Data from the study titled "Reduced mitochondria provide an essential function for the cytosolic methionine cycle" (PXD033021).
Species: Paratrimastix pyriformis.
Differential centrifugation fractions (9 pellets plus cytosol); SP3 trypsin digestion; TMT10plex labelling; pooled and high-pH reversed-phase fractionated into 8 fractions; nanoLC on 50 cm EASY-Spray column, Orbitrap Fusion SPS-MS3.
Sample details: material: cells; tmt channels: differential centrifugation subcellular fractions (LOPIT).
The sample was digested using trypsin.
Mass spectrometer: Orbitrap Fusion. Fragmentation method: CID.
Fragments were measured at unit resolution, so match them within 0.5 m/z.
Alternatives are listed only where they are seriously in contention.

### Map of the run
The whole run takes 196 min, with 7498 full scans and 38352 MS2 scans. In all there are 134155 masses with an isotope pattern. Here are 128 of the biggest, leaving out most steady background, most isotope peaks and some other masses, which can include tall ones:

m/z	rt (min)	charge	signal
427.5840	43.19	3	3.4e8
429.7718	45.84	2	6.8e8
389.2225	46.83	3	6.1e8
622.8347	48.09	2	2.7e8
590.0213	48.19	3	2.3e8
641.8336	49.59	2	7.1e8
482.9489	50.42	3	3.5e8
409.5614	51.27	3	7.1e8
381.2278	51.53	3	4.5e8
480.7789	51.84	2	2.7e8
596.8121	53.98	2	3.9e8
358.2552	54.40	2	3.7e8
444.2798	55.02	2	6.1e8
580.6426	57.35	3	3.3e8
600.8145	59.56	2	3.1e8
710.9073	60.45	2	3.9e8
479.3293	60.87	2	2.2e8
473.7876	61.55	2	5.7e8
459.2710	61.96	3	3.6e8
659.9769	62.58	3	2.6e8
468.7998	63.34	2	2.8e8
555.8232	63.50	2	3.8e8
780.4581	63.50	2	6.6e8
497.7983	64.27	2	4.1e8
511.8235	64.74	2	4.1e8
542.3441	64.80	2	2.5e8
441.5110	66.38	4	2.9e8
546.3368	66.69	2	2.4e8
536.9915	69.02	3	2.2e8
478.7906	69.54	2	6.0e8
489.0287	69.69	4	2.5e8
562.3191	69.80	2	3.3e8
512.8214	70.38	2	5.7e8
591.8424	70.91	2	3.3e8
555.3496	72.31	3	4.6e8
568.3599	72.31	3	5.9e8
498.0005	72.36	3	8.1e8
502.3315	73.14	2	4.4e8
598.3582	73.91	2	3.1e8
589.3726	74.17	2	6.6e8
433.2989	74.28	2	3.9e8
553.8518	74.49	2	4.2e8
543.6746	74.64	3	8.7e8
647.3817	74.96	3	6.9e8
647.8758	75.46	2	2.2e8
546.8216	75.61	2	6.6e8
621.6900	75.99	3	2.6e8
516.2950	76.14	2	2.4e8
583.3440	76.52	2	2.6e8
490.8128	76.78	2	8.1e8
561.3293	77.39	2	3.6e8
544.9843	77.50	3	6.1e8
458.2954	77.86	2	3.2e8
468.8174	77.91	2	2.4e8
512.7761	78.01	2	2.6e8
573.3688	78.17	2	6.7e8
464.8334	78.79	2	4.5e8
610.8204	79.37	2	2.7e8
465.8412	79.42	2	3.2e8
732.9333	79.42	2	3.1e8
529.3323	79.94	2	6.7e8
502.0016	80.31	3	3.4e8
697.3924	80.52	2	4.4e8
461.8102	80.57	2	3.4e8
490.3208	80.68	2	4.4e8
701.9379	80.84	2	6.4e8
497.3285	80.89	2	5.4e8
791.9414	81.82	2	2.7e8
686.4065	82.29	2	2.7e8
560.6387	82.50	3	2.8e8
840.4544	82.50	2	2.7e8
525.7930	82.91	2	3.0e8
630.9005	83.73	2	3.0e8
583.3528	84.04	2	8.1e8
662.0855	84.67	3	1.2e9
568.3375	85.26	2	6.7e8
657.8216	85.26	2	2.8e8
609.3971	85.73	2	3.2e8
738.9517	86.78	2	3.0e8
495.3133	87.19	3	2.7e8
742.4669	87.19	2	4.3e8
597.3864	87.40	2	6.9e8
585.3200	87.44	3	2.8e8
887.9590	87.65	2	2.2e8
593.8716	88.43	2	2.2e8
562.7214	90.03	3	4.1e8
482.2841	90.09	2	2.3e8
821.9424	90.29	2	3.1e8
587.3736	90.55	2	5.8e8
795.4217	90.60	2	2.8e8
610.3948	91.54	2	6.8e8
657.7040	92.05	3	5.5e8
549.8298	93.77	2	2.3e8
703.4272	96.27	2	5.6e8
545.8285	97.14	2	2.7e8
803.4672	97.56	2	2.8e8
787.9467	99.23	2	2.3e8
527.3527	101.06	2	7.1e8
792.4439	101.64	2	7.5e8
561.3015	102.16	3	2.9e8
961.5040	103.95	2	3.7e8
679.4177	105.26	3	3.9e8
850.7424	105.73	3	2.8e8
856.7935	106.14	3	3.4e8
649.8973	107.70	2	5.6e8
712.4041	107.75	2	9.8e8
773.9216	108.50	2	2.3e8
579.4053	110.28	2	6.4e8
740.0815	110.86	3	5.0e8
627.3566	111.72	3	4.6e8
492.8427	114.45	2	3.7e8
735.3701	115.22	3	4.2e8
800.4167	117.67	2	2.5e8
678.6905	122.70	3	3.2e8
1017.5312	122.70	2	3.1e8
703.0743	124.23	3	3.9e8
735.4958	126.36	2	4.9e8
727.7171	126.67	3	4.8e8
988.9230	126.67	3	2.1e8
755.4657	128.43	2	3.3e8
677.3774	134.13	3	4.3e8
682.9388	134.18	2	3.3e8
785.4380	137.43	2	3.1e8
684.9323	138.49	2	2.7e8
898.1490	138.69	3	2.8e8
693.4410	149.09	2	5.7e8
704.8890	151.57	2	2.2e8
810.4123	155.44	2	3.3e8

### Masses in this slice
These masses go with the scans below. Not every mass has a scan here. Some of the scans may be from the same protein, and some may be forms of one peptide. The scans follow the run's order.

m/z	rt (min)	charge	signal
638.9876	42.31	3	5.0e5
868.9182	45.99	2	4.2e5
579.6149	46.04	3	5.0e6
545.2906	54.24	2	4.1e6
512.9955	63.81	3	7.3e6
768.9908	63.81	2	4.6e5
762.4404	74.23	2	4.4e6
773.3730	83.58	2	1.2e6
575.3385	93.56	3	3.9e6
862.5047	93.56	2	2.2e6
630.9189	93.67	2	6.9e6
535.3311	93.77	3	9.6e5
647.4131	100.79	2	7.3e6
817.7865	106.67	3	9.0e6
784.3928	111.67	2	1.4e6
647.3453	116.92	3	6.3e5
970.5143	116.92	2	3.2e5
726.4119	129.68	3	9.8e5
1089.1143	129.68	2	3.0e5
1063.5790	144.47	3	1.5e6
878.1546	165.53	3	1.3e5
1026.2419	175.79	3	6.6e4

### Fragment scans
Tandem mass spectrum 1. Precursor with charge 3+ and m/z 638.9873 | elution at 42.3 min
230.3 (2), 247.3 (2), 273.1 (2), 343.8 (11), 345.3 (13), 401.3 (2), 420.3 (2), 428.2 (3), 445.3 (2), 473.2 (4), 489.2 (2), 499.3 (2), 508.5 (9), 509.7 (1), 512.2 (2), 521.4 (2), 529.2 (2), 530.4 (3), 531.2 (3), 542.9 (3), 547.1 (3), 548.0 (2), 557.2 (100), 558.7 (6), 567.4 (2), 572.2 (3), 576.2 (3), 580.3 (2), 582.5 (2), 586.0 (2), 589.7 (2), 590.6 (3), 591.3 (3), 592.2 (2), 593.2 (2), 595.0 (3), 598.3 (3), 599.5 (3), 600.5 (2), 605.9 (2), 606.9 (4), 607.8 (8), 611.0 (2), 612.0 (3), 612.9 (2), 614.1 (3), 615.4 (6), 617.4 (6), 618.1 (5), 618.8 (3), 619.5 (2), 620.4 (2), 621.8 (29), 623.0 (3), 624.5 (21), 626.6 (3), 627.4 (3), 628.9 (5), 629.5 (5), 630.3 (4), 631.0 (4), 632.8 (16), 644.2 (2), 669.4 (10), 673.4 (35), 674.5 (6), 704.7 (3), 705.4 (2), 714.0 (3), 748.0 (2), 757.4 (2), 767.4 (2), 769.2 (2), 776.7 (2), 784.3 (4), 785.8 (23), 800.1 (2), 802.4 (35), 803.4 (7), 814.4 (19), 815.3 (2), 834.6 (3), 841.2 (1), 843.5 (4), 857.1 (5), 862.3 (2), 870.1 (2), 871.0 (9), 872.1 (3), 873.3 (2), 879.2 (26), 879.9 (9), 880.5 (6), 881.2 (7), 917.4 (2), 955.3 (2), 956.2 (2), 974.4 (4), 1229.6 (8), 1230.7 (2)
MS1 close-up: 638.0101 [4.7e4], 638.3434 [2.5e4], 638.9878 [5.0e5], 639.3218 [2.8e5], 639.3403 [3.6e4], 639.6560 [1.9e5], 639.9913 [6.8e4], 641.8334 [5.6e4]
Annotated peaks: y3+ at 345.3 | y6+ at 576.2 | y7+ at 673.4 | y8+ at 802.4 | y10+ at 974.4 | y13+ at 1229.6 | y13++ at 615.4 | b4+ at 530.4 | b5++ at 343.8 | b10++ at 557.2 | b11++ at 621.8 | b16++ at 814.4 | b17++ at 871.0 | b5-NH3+ at 669.4 | a3+ at 445.3 | y17++ or b15++ at 785.8 | y7+ isotope at 674.5 | y8+ isotope at 803.4 | y13+ isotope at 1230.7
Candidate sequences: {"[+229.1629]-DGAGRPTGGDEPSSGGLR": "99%"}
Protein: Ras-related protein Rab-21 (PAPYR_3603, A0ABQ8UM07)

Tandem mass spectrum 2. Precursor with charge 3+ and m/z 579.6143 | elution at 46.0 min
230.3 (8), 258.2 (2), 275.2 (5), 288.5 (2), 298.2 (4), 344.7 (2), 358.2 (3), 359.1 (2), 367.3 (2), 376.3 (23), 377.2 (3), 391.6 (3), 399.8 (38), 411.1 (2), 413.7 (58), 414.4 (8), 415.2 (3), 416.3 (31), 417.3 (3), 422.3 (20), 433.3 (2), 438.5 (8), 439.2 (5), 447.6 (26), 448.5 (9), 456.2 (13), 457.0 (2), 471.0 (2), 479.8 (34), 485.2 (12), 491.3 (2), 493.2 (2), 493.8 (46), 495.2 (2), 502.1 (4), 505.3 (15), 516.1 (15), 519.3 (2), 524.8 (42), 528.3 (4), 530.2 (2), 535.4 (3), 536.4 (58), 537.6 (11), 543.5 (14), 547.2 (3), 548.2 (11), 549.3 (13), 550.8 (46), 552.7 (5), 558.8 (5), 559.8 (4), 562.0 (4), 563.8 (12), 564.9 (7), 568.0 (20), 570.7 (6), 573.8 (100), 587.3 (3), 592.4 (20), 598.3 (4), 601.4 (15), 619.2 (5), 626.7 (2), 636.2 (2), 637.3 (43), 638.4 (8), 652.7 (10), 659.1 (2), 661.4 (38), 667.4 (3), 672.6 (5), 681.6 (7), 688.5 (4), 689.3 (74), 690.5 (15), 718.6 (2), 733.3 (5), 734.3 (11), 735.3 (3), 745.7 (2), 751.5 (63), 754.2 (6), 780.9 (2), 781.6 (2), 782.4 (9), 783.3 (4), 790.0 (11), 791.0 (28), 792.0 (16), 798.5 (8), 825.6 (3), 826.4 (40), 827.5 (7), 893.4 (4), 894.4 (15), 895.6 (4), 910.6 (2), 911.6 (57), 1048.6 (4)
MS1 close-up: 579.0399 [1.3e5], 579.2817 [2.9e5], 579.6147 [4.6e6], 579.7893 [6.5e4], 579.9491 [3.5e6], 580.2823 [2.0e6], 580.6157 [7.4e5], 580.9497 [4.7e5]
Annotated peaks: y1+ at 376.3 | y2+ at 536.4 | y3+ at 637.3 | y4+ at 751.5 | y5+ at 911.6 | y5++ at 456.2 | y6+ at 1048.6 | y6++ at 524.8 | y8++ at 661.4 | y9+++ at 479.8 | b2+ at 416.3 | b4+ at 689.3 | b5+ at 826.4 | b5++ at 413.7 | b6++ at 493.8 | b7++ at 550.8 | b8++ at 601.4 | y4-NH3+ at 734.3 | y5-NH3+ at 894.4 | b8-H2O++ at 592.4 | a3+ at 548.2 | parent-H2O+++ at 573.8 | y1+ isotope at 377.2 | b2+ isotope at 417.3 | y3+ isotope at 638.4 | b4+ isotope at 690.5 | y4-NH3+ isotope at 735.3 | b5+ isotope at 827.5 | y5-NH3+ isotope at 895.6
Candidate sequences: {"[+229.1629]-ADC[+57.0215]IHC[+57.0215]NTC[+57.0215]K[+229.1629]": "99%"}
Protein: 4Fe4S ferredoxin (PAPYR_13544, A0ABQ8UHQ7)

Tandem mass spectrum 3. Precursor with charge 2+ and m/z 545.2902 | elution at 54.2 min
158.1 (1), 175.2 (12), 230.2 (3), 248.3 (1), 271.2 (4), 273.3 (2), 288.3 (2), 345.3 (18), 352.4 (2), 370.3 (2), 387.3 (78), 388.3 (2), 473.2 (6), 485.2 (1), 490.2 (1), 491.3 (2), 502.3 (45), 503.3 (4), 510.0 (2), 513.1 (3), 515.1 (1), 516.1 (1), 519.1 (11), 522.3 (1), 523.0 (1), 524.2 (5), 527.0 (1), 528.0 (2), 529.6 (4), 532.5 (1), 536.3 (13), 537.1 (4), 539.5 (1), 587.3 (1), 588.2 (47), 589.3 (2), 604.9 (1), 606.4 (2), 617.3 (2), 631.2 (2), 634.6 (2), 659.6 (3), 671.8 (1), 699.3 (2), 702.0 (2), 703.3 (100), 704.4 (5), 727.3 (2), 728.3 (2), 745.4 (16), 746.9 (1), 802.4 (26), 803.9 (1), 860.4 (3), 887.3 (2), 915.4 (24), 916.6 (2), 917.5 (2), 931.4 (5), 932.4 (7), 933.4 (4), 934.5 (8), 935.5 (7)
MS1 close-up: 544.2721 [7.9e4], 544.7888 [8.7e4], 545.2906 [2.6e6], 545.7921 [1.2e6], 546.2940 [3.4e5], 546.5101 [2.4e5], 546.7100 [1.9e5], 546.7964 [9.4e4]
Annotated peaks: y1+ at 175.2 | y3+ at 387.3 | y4+ at 502.3 | y6+ at 745.4 | b1+ at 345.3 | b2+ at 473.2 | b3+ at 588.2 | b4+ at 703.3 | b5+ at 802.4 | b6+ at 915.4 | y2-NH3+ at 271.2 | parent-H2O++ at 536.3 | y3+ isotope at 388.3 | y4+ isotope at 503.3 | b3+ isotope at 589.3 | b4+ isotope at 704.4 | b6+ isotope at 916.6
Candidate sequences: {"[+229.1629]-DQDDVLR": "99%"}
Protein: RNA helicase (PAPYR_702, A0ABQ8UW72)

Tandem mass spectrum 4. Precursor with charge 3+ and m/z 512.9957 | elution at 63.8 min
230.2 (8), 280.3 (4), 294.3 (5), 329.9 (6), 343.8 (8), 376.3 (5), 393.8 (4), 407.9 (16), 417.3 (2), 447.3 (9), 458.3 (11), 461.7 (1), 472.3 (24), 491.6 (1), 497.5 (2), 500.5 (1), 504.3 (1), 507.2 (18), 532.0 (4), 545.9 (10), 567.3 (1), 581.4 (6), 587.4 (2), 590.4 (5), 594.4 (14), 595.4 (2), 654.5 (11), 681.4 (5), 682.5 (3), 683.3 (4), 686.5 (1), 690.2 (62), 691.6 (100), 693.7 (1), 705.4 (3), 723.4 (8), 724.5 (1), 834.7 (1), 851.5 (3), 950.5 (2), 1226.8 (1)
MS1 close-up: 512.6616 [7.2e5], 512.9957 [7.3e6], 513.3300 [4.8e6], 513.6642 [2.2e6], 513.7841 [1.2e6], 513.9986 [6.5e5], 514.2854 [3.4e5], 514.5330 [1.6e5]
Annotated peaks: y1+ at 376.3 | y2+ at 447.3 | y3+ at 594.4 | y4+ at 723.4 | y5+ at 851.5 | y6+ at 950.5 | b1+ at 587.4 | b1++ at 294.3 | b2+ at 686.5 | b2++ at 343.8 | b3++ at 407.9 | b4++ at 472.3 | b5++ at 545.9 | b6++ at 581.4 | y4-H2O+ at 705.4 | parent-H2O+++ at 507.2 | y3+ isotope at 595.4 | y4+ isotope at 724.5
Candidate sequences: {"[+229.1629]-K[+229.1629]VQEFAK[+229.1629]": "99%"}
Protein: RNA helicase (PAPYR_702, A0ABQ8UW72)

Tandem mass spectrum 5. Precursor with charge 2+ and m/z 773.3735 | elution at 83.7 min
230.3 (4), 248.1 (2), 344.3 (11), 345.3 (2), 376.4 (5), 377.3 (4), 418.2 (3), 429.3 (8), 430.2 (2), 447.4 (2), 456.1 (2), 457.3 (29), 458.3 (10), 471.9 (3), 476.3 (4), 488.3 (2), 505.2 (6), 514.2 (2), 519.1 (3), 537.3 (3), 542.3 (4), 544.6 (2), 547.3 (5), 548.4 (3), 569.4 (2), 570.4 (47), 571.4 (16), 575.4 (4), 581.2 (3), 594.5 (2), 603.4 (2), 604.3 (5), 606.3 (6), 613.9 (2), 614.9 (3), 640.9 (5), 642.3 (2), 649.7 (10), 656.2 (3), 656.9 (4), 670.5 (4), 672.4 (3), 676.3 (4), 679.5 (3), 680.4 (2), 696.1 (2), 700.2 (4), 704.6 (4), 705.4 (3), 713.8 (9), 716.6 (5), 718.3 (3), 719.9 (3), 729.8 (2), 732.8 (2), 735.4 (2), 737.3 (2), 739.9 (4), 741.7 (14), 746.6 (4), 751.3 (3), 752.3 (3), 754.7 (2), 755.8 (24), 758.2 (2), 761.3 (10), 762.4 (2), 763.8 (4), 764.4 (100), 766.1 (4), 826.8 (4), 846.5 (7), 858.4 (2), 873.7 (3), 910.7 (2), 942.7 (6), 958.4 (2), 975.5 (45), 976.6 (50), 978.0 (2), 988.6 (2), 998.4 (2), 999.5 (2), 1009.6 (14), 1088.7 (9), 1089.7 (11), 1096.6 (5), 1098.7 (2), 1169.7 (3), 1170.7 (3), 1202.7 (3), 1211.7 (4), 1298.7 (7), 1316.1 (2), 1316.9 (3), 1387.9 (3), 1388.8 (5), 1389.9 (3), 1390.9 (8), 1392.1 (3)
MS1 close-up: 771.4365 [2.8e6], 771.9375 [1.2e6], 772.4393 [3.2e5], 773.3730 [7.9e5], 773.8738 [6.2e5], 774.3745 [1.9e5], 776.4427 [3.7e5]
Annotated peaks: y2+ at 248.1 | y5+ at 537.3 | y10+ at 1169.7 | b2+ at 476.3 | b3+ at 604.3 | b5+ at 846.5 | b6+ at 1009.6 | b7+ at 1096.6 | b8+ at 1211.7 | b9+ at 1298.7 | parent-H2O++ at 764.4
Candidate sequences: {"[+229.1629]-FVQNQYSDSQT": "99%"}
Protein: Ras-related protein Rab-21 (PAPYR_3603, A0ABQ8UM07)

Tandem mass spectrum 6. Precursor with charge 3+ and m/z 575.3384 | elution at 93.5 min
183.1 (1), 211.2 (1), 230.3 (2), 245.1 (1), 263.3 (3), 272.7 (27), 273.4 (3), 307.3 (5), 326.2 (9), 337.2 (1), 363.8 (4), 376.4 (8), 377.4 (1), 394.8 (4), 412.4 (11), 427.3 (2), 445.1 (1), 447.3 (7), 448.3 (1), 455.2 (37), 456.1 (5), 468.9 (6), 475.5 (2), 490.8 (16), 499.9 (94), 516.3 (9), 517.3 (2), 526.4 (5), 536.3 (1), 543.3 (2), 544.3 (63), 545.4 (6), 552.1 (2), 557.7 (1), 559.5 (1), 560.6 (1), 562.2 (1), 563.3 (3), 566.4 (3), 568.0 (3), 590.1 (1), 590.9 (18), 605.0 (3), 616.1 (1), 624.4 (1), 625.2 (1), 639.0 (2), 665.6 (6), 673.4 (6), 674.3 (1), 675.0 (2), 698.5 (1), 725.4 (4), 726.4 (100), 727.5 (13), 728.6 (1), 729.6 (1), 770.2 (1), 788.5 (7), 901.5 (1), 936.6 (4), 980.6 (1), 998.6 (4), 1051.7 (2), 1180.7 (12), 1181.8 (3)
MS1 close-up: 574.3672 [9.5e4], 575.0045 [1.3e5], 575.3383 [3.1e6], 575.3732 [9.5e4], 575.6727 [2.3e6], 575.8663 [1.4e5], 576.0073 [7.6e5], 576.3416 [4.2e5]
Annotated peaks: y1+ at 376.4 | y2+ at 447.3 | y3+ at 544.3 | y3++ at 272.7 | y4+ at 673.4 | y5+ at 788.5 | y5++ at 394.8 | y6+ at 901.5 | y7+ at 998.6 | y7++ at 499.9 | y9++ at 605.0 | b4+ at 516.3 | b6+ at 726.4 | b6++ at 363.8 | b7++ at 412.4 | b8+ at 936.6 | b8++ at 468.9 | b9+ at 1051.7 | b10+ at 1180.7 | b10++ at 590.9 | b12++ at 675.0 | y7-H2O++ at 490.8 | b3-H2O+ at 427.3 | y1+ isotope at 377.4 | y2+ isotope at 448.3 | y3+ isotope at 545.4 | y4+ isotope at 674.3 | b6+ isotope at 727.5 | b10+ isotope at 1181.8
Candidate sequences: {"[+229.1629]-ASGAPIPLDEPAK[+229.1629]": "99%"}
Protein: RNA helicase (PAPYR_702, A0ABQ8UW72)

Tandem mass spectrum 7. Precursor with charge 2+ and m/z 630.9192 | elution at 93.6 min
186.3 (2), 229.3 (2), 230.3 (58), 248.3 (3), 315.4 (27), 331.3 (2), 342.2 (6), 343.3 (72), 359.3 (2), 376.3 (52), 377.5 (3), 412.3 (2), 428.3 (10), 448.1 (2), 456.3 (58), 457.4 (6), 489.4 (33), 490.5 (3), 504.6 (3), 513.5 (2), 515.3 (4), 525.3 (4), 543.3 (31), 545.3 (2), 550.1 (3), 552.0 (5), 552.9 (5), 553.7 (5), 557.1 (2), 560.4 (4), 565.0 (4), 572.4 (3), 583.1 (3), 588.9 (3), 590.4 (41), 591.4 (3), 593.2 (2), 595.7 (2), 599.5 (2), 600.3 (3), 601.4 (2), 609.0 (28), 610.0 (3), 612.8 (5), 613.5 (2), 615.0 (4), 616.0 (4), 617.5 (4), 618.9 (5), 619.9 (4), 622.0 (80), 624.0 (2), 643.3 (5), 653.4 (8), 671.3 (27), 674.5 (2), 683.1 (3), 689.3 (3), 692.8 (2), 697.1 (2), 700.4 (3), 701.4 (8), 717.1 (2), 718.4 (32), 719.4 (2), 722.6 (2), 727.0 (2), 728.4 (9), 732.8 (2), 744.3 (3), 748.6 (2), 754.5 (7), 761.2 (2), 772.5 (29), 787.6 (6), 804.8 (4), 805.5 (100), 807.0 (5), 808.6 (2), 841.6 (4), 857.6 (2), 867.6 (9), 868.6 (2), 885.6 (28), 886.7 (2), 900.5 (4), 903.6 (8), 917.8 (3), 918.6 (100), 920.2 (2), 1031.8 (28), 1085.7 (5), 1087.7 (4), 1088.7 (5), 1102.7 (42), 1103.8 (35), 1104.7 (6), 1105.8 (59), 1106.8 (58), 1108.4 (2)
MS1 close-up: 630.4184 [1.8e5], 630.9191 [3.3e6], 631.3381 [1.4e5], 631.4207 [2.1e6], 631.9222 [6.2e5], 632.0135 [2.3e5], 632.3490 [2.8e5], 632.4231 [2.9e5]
Annotated peaks: y1+ at 376.3 | y2+ at 489.4 | y3+ at 590.4 | y4+ at 718.4 | y5+ at 805.5 | y6+ at 918.6 | b1+ at 343.3 | b2+ at 456.3 | b3+ at 543.3 | b4+ at 671.3 | b5+ at 772.5 | b6+ at 885.6 | y1-NH3+ at 359.3 | y3-H2O+ at 572.4 | y4-NH3+ at 701.4 | b3-H2O+ at 525.3 | b4-H2O+ at 653.4 | b5-H2O+ at 754.5 | b6-H2O+ at 867.6 | a1+ at 315.4 | a2+ at 428.3 | a3+ at 515.3 | a6+ at 857.6 | parent-H2O++ at 622.0 | y1+ isotope at 377.5 | b2+ isotope at 457.4 | y2+ isotope at 490.5 | y3+ isotope at 591.4 | y4+ isotope at 719.4 | b6+ isotope at 886.7
Candidate sequences: {"[+229.1629]-LLSQTLK[+229.1629]": "99%"}
Protein: RNA helicase (PAPYR_702, A0ABQ8UW72)

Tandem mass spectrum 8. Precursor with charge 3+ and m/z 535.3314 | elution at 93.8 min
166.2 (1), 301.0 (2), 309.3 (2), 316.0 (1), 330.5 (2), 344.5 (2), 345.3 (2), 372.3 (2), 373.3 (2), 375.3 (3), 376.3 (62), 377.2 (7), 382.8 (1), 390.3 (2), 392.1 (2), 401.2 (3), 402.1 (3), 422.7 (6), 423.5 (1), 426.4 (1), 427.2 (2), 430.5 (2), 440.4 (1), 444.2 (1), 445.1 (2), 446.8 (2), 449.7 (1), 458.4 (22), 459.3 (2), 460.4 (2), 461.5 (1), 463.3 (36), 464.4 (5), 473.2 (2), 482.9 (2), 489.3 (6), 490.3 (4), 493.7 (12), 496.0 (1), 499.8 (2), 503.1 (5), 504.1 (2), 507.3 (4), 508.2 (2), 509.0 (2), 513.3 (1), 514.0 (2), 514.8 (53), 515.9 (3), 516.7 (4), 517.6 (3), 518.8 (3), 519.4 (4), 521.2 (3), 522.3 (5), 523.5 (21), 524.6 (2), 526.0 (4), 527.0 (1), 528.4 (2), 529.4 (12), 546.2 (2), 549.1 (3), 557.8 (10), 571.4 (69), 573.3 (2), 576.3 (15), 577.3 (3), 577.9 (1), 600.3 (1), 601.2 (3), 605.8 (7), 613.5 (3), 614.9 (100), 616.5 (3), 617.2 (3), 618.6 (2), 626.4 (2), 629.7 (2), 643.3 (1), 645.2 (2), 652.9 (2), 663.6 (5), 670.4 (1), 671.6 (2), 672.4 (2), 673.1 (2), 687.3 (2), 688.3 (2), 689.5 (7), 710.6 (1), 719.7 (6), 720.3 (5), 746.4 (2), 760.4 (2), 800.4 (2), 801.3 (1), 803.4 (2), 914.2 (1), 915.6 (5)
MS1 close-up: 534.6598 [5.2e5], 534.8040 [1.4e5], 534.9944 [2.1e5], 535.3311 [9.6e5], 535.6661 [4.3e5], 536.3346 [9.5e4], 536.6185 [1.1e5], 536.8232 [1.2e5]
Annotated peaks: y1+ at 376.3 | y2+ at 489.3 | b5++ at 422.7 | b7++ at 493.7 | b8++ at 557.8 | b9++ at 614.9 | y6++ or b6++ at 458.4 | parent-H2O+++ at 529.4 | y1+ isotope at 377.2
Candidate sequences: {"[+229.1629]-VMVERAAQLK[+229.1629] with an M+1 precursor": "75%", "other": "25%"}
Protein: Cytoplasmic dynein 2 heavy chain 1 (PAPYR_7169, A0ABQ8UDN6), if the peptide is right

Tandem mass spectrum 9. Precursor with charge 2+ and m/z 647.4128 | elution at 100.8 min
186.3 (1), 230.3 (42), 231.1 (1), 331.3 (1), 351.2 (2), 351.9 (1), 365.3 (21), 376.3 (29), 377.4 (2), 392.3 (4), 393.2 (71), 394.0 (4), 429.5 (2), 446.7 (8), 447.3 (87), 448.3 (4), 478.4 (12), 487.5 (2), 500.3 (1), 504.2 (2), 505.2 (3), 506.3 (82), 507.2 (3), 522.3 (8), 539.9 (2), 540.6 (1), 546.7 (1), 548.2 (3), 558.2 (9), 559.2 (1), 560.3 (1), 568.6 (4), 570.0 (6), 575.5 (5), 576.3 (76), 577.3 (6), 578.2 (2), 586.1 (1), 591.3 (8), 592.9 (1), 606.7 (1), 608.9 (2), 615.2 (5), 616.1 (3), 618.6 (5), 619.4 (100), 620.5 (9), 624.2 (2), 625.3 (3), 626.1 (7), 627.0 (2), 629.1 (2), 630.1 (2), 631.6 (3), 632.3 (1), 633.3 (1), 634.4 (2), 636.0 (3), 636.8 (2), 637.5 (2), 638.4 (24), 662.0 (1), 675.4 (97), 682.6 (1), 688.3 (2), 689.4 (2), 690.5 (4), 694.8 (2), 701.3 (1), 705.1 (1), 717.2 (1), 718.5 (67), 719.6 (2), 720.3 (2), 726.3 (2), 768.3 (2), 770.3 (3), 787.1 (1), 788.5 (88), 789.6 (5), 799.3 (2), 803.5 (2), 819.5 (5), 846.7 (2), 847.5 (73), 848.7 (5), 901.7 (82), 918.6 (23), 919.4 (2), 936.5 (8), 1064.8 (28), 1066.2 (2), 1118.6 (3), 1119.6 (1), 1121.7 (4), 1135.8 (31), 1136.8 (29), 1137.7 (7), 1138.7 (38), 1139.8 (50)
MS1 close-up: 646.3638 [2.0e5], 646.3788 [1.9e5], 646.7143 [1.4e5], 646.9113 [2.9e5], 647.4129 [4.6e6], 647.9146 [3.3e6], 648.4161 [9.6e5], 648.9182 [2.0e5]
Annotated peaks: y1+ at 376.3 | y2+ at 447.3 | y3+ at 576.3 | y4+ at 675.4 | y5+ at 788.5 | y6+ at 901.7 | b1+ at 393.2 | b2+ at 506.3 | b3+ at 619.4 | b4+ at 718.5 | b5+ at 847.5 | b6+ at 918.6 | a1+ at 365.3 | a2+ at 478.4 | a3+ at 591.3 | a4+ at 690.5 | a5+ at 819.5 | parent-H2O++ at 638.4 | y1+ isotope at 377.4 | b1+ isotope at 394.0 | y2+ isotope at 448.3 | b2+ isotope at 507.2 | y3+ isotope at 577.3 | b3+ isotope at 620.5 | b4+ isotope at 719.6 | y5+ isotope at 789.6 | b5+ isotope at 848.7 | b6+ isotope at 919.4
Candidate sequences: {"[+229.1629]-YLLVEAK[+229.1629]": "99%"}
Protein: RNA helicase (PAPYR_702, A0ABQ8UW72)

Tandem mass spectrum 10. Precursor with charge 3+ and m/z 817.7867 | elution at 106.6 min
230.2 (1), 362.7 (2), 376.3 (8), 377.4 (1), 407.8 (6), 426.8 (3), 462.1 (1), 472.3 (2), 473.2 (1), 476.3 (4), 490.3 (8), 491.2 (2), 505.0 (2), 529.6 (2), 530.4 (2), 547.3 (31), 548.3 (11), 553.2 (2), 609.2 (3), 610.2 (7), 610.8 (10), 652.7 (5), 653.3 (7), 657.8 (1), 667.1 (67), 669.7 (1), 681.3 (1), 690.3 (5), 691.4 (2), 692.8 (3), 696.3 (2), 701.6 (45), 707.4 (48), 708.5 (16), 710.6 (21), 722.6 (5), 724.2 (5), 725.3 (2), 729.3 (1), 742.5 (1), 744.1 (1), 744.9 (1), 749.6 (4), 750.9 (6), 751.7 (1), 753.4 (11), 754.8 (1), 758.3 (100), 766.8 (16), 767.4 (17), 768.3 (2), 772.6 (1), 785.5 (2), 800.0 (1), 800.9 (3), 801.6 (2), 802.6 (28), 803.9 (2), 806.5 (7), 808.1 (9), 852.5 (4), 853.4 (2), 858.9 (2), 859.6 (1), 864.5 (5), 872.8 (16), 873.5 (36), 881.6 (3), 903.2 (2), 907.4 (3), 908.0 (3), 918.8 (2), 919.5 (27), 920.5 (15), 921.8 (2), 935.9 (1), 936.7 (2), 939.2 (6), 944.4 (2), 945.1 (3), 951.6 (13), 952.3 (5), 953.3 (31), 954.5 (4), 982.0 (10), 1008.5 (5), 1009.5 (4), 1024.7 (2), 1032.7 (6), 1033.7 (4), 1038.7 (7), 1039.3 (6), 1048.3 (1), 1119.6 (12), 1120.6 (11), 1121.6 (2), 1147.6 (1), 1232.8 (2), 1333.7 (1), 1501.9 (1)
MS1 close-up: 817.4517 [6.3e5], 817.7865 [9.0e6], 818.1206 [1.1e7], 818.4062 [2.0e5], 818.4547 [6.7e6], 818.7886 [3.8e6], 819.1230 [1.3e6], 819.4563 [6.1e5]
Annotated peaks: y1+ at 376.3 | y2+ at 490.3 | y3+ at 547.3 | y4+ at 707.4 | y6+ at 919.5 | y7+ at 1032.7 | y8+ at 1119.6 | y9+ at 1232.8 | y11++ at 722.6 | y12++ at 750.9 | y13++ at 800.9 | b3+ at 609.2 | b4+ at 724.2 | b5+ at 852.5 | b5++ at 426.8 | b6+ at 951.6 | b6++ at 476.3 | b7+ at 1008.5 | b9++ at 610.8 | b10++ at 667.1 | b11++ at 710.6 | b12++ at 767.4 | b14++ at 872.8 | b15++ at 953.3 | y3-NH3+ at 530.4 | y4-NH3+ at 690.3 | b11-H2O++ at 701.6 | b12-H2O++ or b12-NH3++ at 758.3 | y1+ isotope at 377.4 | y2+ isotope at 491.2 | y3+ isotope at 548.3 | y4-NH3+ isotope at 691.4 | y4+ isotope at 708.5 | b4+ isotope at 725.3 | b5+ isotope at 853.4 | y6+ isotope at 920.5 | b7+ isotope at 1009.5 | y7+ isotope at 1033.7
Candidate sequences: {"[+229.1629]-ELHDQVGPNISIVIC[+57.0215]GNK[+229.1629]": "99%"}
Protein: Ras-related protein Rab-21 (PAPYR_3603, A0ABQ8UM07)

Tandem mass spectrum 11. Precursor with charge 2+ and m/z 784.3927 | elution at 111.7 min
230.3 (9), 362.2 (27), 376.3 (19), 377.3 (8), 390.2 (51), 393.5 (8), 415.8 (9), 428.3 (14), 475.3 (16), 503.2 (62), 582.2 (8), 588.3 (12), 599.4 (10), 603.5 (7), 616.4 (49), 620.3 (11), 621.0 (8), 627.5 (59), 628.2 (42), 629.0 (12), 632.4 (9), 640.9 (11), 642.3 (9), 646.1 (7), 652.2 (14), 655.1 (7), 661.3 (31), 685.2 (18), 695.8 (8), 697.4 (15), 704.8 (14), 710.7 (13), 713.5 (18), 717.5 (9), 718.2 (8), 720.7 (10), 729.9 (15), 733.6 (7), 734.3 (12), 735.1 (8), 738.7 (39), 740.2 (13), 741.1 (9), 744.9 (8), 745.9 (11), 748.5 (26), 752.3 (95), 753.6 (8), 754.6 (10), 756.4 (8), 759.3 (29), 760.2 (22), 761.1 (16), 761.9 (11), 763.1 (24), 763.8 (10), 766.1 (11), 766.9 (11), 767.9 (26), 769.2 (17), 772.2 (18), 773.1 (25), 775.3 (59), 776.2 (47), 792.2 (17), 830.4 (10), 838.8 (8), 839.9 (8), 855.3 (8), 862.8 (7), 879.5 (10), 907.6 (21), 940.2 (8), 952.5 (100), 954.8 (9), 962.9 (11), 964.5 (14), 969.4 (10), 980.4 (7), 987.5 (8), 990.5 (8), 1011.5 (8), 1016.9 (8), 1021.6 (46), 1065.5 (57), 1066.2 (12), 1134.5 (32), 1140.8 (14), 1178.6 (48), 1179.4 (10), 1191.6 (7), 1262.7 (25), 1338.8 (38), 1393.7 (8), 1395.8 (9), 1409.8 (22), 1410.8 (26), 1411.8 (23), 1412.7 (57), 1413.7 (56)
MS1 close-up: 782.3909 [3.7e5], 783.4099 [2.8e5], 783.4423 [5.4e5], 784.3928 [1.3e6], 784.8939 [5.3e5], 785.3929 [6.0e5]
Annotated peaks: y6+ at 661.3 | y8+ at 952.5 | y9+ at 1065.5 | y10+ at 1178.6 | b1+ at 390.2 | b2+ at 503.2 | b3+ at 616.4 | b5+ at 907.6 | b6+ at 964.5 | b7+ at 1021.6 | b8+ at 1134.5 | b9+ at 1262.7 | b10+ at 1393.7 | a1+ at 362.2 | a2+ at 475.3 | a3+ at 588.3 | a4+ at 748.5 | a5+ at 879.5 | parent-H2O++ at 775.3 | y10+ isotope at 1179.4
Candidate sequences: {"[+229.1629]-C[+57.0215]LLC[+57.0215]MGGIQMR": "99%"}
Protein: RNA helicase (PAPYR_702, A0ABQ8UW72)

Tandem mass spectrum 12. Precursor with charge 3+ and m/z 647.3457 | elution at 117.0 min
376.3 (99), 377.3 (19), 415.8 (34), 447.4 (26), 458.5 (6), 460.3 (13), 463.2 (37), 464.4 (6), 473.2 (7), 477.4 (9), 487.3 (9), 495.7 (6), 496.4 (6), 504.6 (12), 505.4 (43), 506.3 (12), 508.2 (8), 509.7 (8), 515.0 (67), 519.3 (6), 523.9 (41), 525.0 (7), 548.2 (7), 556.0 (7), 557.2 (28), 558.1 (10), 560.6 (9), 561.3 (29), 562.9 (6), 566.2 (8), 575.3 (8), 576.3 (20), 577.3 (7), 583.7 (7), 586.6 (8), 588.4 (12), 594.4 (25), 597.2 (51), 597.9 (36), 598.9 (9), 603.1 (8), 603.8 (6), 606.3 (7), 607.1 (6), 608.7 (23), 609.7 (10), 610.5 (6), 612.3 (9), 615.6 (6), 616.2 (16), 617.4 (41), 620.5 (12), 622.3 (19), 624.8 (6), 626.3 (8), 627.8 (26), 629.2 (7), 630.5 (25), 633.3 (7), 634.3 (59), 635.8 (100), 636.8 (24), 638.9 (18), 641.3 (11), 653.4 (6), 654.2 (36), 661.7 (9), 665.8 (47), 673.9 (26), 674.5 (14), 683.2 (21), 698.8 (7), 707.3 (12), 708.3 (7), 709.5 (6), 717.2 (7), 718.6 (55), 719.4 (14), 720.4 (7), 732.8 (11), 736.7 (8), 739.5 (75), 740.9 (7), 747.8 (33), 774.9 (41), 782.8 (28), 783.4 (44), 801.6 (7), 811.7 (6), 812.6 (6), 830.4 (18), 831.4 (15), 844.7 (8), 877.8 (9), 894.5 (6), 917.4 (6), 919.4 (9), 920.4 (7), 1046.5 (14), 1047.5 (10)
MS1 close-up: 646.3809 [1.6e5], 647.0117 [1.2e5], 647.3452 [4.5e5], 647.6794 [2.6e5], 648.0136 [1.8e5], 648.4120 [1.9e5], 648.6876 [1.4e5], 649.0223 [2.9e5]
Annotated peaks: y1+ at 376.3 | y2+ at 505.4 | y3+ at 634.3 | y4+ at 747.8 | y5+ at 894.5 | y7++ at 556.0 | y8++ at 612.3 | b5+ at 830.4 | b6+ at 917.4 | b7+ at 1046.5 | b7++ at 523.9 | b8++ at 597.2 | b9++ at 654.2 | b10++ at 718.6 | y2-H2O+ at 487.3 | b7-H2O++ at 515.0 | y1+ isotope at 377.3 | y2+ isotope at 506.3 | b7+ isotope at 1047.5
Candidate sequences: {"[+229.1629]-C[+57.0215]QQALSEFLEEK[+229.1629]": "99%"}
Protein: Cytoplasmic dynein 2 heavy chain 1 (PAPYR_7169, A0ABQ8UDN6)

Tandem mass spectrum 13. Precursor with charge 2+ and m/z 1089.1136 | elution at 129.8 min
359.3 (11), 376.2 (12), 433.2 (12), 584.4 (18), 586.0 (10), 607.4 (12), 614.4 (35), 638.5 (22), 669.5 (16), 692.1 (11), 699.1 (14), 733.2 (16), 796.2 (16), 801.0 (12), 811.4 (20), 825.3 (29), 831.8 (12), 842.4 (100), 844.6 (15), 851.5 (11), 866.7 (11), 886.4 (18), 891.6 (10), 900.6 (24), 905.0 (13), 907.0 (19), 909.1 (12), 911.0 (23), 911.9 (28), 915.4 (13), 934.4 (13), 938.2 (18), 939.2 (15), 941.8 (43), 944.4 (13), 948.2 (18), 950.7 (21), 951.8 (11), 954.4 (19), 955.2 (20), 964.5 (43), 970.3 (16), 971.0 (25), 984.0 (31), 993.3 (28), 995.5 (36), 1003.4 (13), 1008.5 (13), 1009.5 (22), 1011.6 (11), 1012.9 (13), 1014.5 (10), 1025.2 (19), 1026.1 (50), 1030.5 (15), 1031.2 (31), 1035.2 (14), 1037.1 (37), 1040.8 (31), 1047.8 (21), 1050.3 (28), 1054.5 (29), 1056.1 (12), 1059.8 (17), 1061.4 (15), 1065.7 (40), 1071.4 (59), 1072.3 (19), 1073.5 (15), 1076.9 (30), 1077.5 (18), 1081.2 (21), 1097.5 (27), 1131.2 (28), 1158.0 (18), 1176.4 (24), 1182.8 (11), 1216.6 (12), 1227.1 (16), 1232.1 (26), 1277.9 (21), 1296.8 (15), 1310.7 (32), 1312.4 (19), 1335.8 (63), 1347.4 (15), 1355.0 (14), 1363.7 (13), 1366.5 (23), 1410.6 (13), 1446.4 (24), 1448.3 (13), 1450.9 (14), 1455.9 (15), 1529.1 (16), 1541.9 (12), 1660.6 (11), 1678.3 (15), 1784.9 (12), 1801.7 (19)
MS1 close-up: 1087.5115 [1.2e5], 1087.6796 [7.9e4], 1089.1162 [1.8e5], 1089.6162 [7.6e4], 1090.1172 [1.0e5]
Annotated peaks: y1+ at 376.2 | y3+ at 638.5 | y5+ at 866.7 | y6+ at 995.5 | y9+ at 1335.8 | y10+ at 1450.9 | b5+ at 614.4 | b7+ at 842.4 | b9+ at 1054.5 | b10+ at 1182.8 | b12+ at 1410.6 | y1-NH3+ at 359.3 | b15-NH3+ at 1784.9
Candidate sequences: {"[+229.1629]-AGAANLDVIQEVEYVK[+229.1629]": "99%"}
Protein: RNA helicase (PAPYR_702, A0ABQ8UW72)

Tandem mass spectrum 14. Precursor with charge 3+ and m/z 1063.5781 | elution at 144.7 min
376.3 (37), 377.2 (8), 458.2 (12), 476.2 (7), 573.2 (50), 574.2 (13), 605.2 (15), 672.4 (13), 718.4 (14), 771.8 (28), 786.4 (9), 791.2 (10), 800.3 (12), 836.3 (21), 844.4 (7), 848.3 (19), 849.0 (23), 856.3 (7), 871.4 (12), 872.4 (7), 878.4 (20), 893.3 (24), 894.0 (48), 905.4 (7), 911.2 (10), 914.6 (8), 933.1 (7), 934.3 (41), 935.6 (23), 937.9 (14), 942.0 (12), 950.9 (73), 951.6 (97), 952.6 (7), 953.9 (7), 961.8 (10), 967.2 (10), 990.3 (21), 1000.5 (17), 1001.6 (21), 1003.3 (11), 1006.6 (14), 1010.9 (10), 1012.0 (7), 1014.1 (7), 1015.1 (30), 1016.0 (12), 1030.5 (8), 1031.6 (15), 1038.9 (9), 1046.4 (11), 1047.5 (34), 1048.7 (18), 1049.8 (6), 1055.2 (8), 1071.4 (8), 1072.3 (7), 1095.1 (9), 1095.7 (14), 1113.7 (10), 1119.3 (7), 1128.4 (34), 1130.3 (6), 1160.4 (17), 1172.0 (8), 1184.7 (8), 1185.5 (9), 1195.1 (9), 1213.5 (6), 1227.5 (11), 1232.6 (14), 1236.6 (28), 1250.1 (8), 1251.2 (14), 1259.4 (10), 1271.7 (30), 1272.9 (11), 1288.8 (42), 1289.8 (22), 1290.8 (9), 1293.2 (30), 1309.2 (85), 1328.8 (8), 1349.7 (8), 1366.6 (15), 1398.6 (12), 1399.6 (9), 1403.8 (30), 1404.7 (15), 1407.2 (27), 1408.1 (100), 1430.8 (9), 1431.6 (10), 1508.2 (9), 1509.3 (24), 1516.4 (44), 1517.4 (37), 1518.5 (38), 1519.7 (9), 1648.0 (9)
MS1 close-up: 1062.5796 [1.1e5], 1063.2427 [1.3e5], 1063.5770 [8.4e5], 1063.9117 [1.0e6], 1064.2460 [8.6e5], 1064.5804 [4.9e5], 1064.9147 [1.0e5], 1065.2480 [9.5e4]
Annotated peaks: y1+ at 376.3 | y3+ at 605.2 | y4+ at 718.4 | y6+ at 934.3 | y7+ at 1047.5 | y8+ at 1160.4 | y9+ at 1288.8 | y10+ at 1403.8 | y11+ at 1518.5 | y12+ at 1648.0 | y13++ at 1003.3 | y14++ at 1038.9 | y15++ at 1095.1 | y17++ at 1195.1 | y18++ at 1259.4 | y20++ at 1366.6 | y21++ at 1430.8 | b2+ at 458.2 | b3+ at 573.2 | b4+ at 672.4 | b5+ at 800.3 | b6+ at 871.4 | b7+ at 1000.5 | b8+ at 1113.7 | b9+ at 1184.7 | b11++ at 836.3 | b12++ at 894.0 | b13++ at 950.9 | b14++ at 1015.1 | b15++ at 1071.4 | b16++ at 1128.4 | b17++ at 1172.0 | b18++ at 1236.6 | b20++ at 1349.7 | b21++ at 1407.2 | y9-NH3+ at 1271.7 | y18-H2O++ at 1250.1 | b13-H2O++ at 942.0 | b16-H2O++ at 1119.3 | y1+ isotope at 377.2 | b3+ isotope at 574.2 | b6+ isotope at 872.4 | y7+ isotope at 1048.7 | y9-NH3+ isotope at 1272.9 | y9+ isotope at 1289.8 | y10+ isotope at 1404.7
Candidate sequences: {"[+229.1629]-VEDVQAELAK[+229.1629]EDDQILSELNDK[+229.1629]": "99%"}
Protein: RNA helicase (PAPYR_702, A0ABQ8UW72)

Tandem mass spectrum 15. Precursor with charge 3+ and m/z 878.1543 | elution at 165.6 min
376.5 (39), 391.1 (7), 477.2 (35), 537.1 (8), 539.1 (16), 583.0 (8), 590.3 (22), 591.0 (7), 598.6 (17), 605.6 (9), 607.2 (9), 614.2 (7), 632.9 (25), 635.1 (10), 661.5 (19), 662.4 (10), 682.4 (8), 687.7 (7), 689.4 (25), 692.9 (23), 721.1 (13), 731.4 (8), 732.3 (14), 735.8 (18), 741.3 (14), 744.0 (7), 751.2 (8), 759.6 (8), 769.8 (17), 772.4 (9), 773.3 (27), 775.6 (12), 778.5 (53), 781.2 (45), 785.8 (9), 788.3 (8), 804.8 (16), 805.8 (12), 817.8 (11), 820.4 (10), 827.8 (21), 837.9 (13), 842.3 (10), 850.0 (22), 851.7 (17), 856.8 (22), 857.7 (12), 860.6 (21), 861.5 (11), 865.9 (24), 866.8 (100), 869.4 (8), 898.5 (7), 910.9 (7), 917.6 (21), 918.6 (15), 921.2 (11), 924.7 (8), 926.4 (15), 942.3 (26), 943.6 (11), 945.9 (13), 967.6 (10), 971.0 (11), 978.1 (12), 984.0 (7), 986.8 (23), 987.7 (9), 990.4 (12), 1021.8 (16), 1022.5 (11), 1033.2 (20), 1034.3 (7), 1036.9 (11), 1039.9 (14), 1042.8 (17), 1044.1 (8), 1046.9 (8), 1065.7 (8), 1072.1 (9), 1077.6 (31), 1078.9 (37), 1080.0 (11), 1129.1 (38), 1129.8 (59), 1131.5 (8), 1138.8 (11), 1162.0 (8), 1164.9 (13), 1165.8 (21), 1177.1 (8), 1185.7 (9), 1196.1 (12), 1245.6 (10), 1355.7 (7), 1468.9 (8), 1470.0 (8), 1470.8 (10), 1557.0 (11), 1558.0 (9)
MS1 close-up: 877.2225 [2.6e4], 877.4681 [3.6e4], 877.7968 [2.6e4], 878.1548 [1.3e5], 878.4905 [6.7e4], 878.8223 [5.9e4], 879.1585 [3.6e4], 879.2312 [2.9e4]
Annotated peaks: y1+ at 376.5 | y2+ at 477.2 | y3+ at 590.3 | y4+ at 661.5 | y5+ at 732.3 | y8+ at 1077.6 | y9++ at 583.0 | b6+ at 917.6 | b9+ at 1355.7 | b10+ at 1468.9 | b11++ at 778.5 | b15++ at 986.8 | b17++ at 1078.9 | y4+ isotope at 662.4 | b6+ isotope at 918.6 | b10+ isotope at 1470.0
Candidate sequences: {"[+229.1629]-FQVSLIDYC[+57.0215]ISPTFAALTK[+229.1629]": "90%"}
Protein: 3 (PAPYR_5566, A0ABQ8UK61)

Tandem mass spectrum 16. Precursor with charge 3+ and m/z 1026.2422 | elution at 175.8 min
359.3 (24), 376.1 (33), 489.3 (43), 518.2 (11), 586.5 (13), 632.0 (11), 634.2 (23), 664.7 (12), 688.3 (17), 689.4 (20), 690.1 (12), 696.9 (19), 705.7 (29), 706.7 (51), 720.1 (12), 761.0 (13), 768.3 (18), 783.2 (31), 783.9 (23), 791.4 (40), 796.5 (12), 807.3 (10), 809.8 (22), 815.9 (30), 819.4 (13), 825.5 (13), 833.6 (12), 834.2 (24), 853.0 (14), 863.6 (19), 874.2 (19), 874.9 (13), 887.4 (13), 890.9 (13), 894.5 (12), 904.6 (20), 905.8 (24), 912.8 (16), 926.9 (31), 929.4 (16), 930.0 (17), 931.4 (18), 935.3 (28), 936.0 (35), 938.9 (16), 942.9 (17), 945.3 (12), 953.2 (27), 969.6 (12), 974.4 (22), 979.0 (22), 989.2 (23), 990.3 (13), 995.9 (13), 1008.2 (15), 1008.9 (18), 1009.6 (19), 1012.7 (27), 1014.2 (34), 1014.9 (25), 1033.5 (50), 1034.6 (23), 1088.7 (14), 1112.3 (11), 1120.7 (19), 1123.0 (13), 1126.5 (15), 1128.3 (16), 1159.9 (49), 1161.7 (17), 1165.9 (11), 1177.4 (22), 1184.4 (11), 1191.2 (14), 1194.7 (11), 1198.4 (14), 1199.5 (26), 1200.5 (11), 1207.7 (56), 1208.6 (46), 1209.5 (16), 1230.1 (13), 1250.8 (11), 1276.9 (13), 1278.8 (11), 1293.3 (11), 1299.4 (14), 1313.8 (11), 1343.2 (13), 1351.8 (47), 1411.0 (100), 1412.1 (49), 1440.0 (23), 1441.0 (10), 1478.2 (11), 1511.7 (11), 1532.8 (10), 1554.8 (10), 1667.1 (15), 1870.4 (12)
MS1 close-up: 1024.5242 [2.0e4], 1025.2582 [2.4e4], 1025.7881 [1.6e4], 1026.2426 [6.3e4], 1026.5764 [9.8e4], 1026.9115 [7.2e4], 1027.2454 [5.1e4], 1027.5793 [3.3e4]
Annotated peaks: y1+ at 376.1 | y2+ at 489.3 | y4+ at 689.4 | y10+ at 1313.8 | y11+ at 1411.0 | y12+ at 1511.7 | y15++ at 936.0 | y16++ at 979.0 | b5+ at 791.4 | b6+ at 904.6 | b7+ at 1033.5 | b8+ at 1120.7 | b9+ at 1207.7 | b12++ at 783.2 | b13++ at 834.2 | b20++ at 1194.7 | y1-NH3+ at 359.3 | y7-H2O+ at 969.6 | y14++ or b6-NH3+ at 887.4 | b7+ isotope at 1034.6 | b9+ isotope at 1208.6 | y11+ isotope at 1412.1
Candidate sequences: {"[+229.1629]-AYQQALESSPNFTPVLNNLASLLK[+229.1629]": "98%"}
Protein: protein O-GlcNAc transferase (PAPYR_5414, A0ABQ8UQ94)

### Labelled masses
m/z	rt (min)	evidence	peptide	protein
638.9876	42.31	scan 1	[+229.1629]-DGAGRPTGGDEPSSGGLR	Ras-related protein Rab-21 (A0ABQ8UM07)
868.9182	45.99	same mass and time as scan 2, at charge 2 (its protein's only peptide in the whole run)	[+229.1629]-ADC[+57.0215]IHC[+57.0215]NTC[+57.0215]K[+229.1629]	4Fe4S ferredoxin (A0ABQ8UHQ7) (rests on one peptide)
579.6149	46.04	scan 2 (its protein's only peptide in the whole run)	[+229.1629]-ADC[+57.0215]IHC[+57.0215]NTC[+57.0215]K[+229.1629]	4Fe4S ferredoxin (A0ABQ8UHQ7) (rests on one peptide)
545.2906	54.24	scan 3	[+229.1629]-DQDDVLR	RNA helicase (A0ABQ8UW72)
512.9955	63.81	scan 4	[+229.1629]-K[+229.1629]VQEFAK[+229.1629]	RNA helicase (A0ABQ8UW72)
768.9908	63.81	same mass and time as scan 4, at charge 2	[+229.1629]-K[+229.1629]VQEFAK[+229.1629]	RNA helicase (A0ABQ8UW72)
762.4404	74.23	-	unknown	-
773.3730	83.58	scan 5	[+229.1629]-FVQNQYSDSQT	Ras-related protein Rab-21 (A0ABQ8UM07)
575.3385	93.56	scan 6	[+229.1629]-ASGAPIPLDEPAK[+229.1629]	RNA helicase (A0ABQ8UW72)
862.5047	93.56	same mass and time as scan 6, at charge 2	[+229.1629]-ASGAPIPLDEPAK[+229.1629]	RNA helicase (A0ABQ8UW72)
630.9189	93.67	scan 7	[+229.1629]-LLSQTLK[+229.1629]	RNA helicase (A0ABQ8UW72)
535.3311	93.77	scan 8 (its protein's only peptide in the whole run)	[+229.1629]-VMVERAAQLK[+229.1629] with an M+1 precursor (uncertain)	Cytoplasmic dynein 2 heavy chain 1 (A0ABQ8UDN6), if the peptide is right (rests on one peptide)
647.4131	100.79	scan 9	[+229.1629]-YLLVEAK[+229.1629]	RNA helicase (A0ABQ8UW72)
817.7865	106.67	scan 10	[+229.1629]-ELHDQVGPNISIVIC[+57.0215]GNK[+229.1629]	Ras-related protein Rab-21 (A0ABQ8UM07)
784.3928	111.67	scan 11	[+229.1629]-C[+57.0215]LLC[+57.0215]MGGIQMR	RNA helicase (A0ABQ8UW72)
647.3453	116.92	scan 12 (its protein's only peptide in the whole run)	[+229.1629]-C[+57.0215]QQALSEFLEEK[+229.1629]	Cytoplasmic dynein 2 heavy chain 1 (A0ABQ8UDN6) (rests on one peptide)
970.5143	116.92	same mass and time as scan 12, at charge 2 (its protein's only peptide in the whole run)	[+229.1629]-C[+57.0215]QQALSEFLEEK[+229.1629]	Cytoplasmic dynein 2 heavy chain 1 (A0ABQ8UDN6) (rests on one peptide)
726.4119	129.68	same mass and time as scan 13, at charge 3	[+229.1629]-AGAANLDVIQEVEYVK[+229.1629]	RNA helicase (A0ABQ8UW72)
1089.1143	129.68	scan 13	[+229.1629]-AGAANLDVIQEVEYVK[+229.1629]	RNA helicase (A0ABQ8UW72)
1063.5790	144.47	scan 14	[+229.1629]-VEDVQAELAK[+229.1629]EDDQILSELNDK[+229.1629]	RNA helicase (A0ABQ8UW72)
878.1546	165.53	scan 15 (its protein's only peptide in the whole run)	[+229.1629]-FQVSLIDYC[+57.0215]ISPTFAALTK[+229.1629]	3 (A0ABQ8UK61) (rests on one peptide)
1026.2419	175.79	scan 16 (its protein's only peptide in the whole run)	[+229.1629]-AYQQALESSPNFTPVLNNLASLLK[+229.1629]	protein O-GlcNAc transferase (A0ABQ8UQ94) (rests on one peptide)

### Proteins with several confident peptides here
- Scans 1, 5 and 10: 3 peptides of Ras-related protein Rab-21 (PAPYR_3603, A0ABQ8UM07). These scans cover residues 23-33, 100-117 and 169-186 of its 200 residues.
- Scans 3, 4, 6, 7, 9, 11, 13 and 14: 8 peptides of RNA helicase (PAPYR_702, A0ABQ8UW72). These scans cover residues 58-70, 92-113, 297-314, 384-390, 404-419, 553-559 and 594-600 of its 614 residues.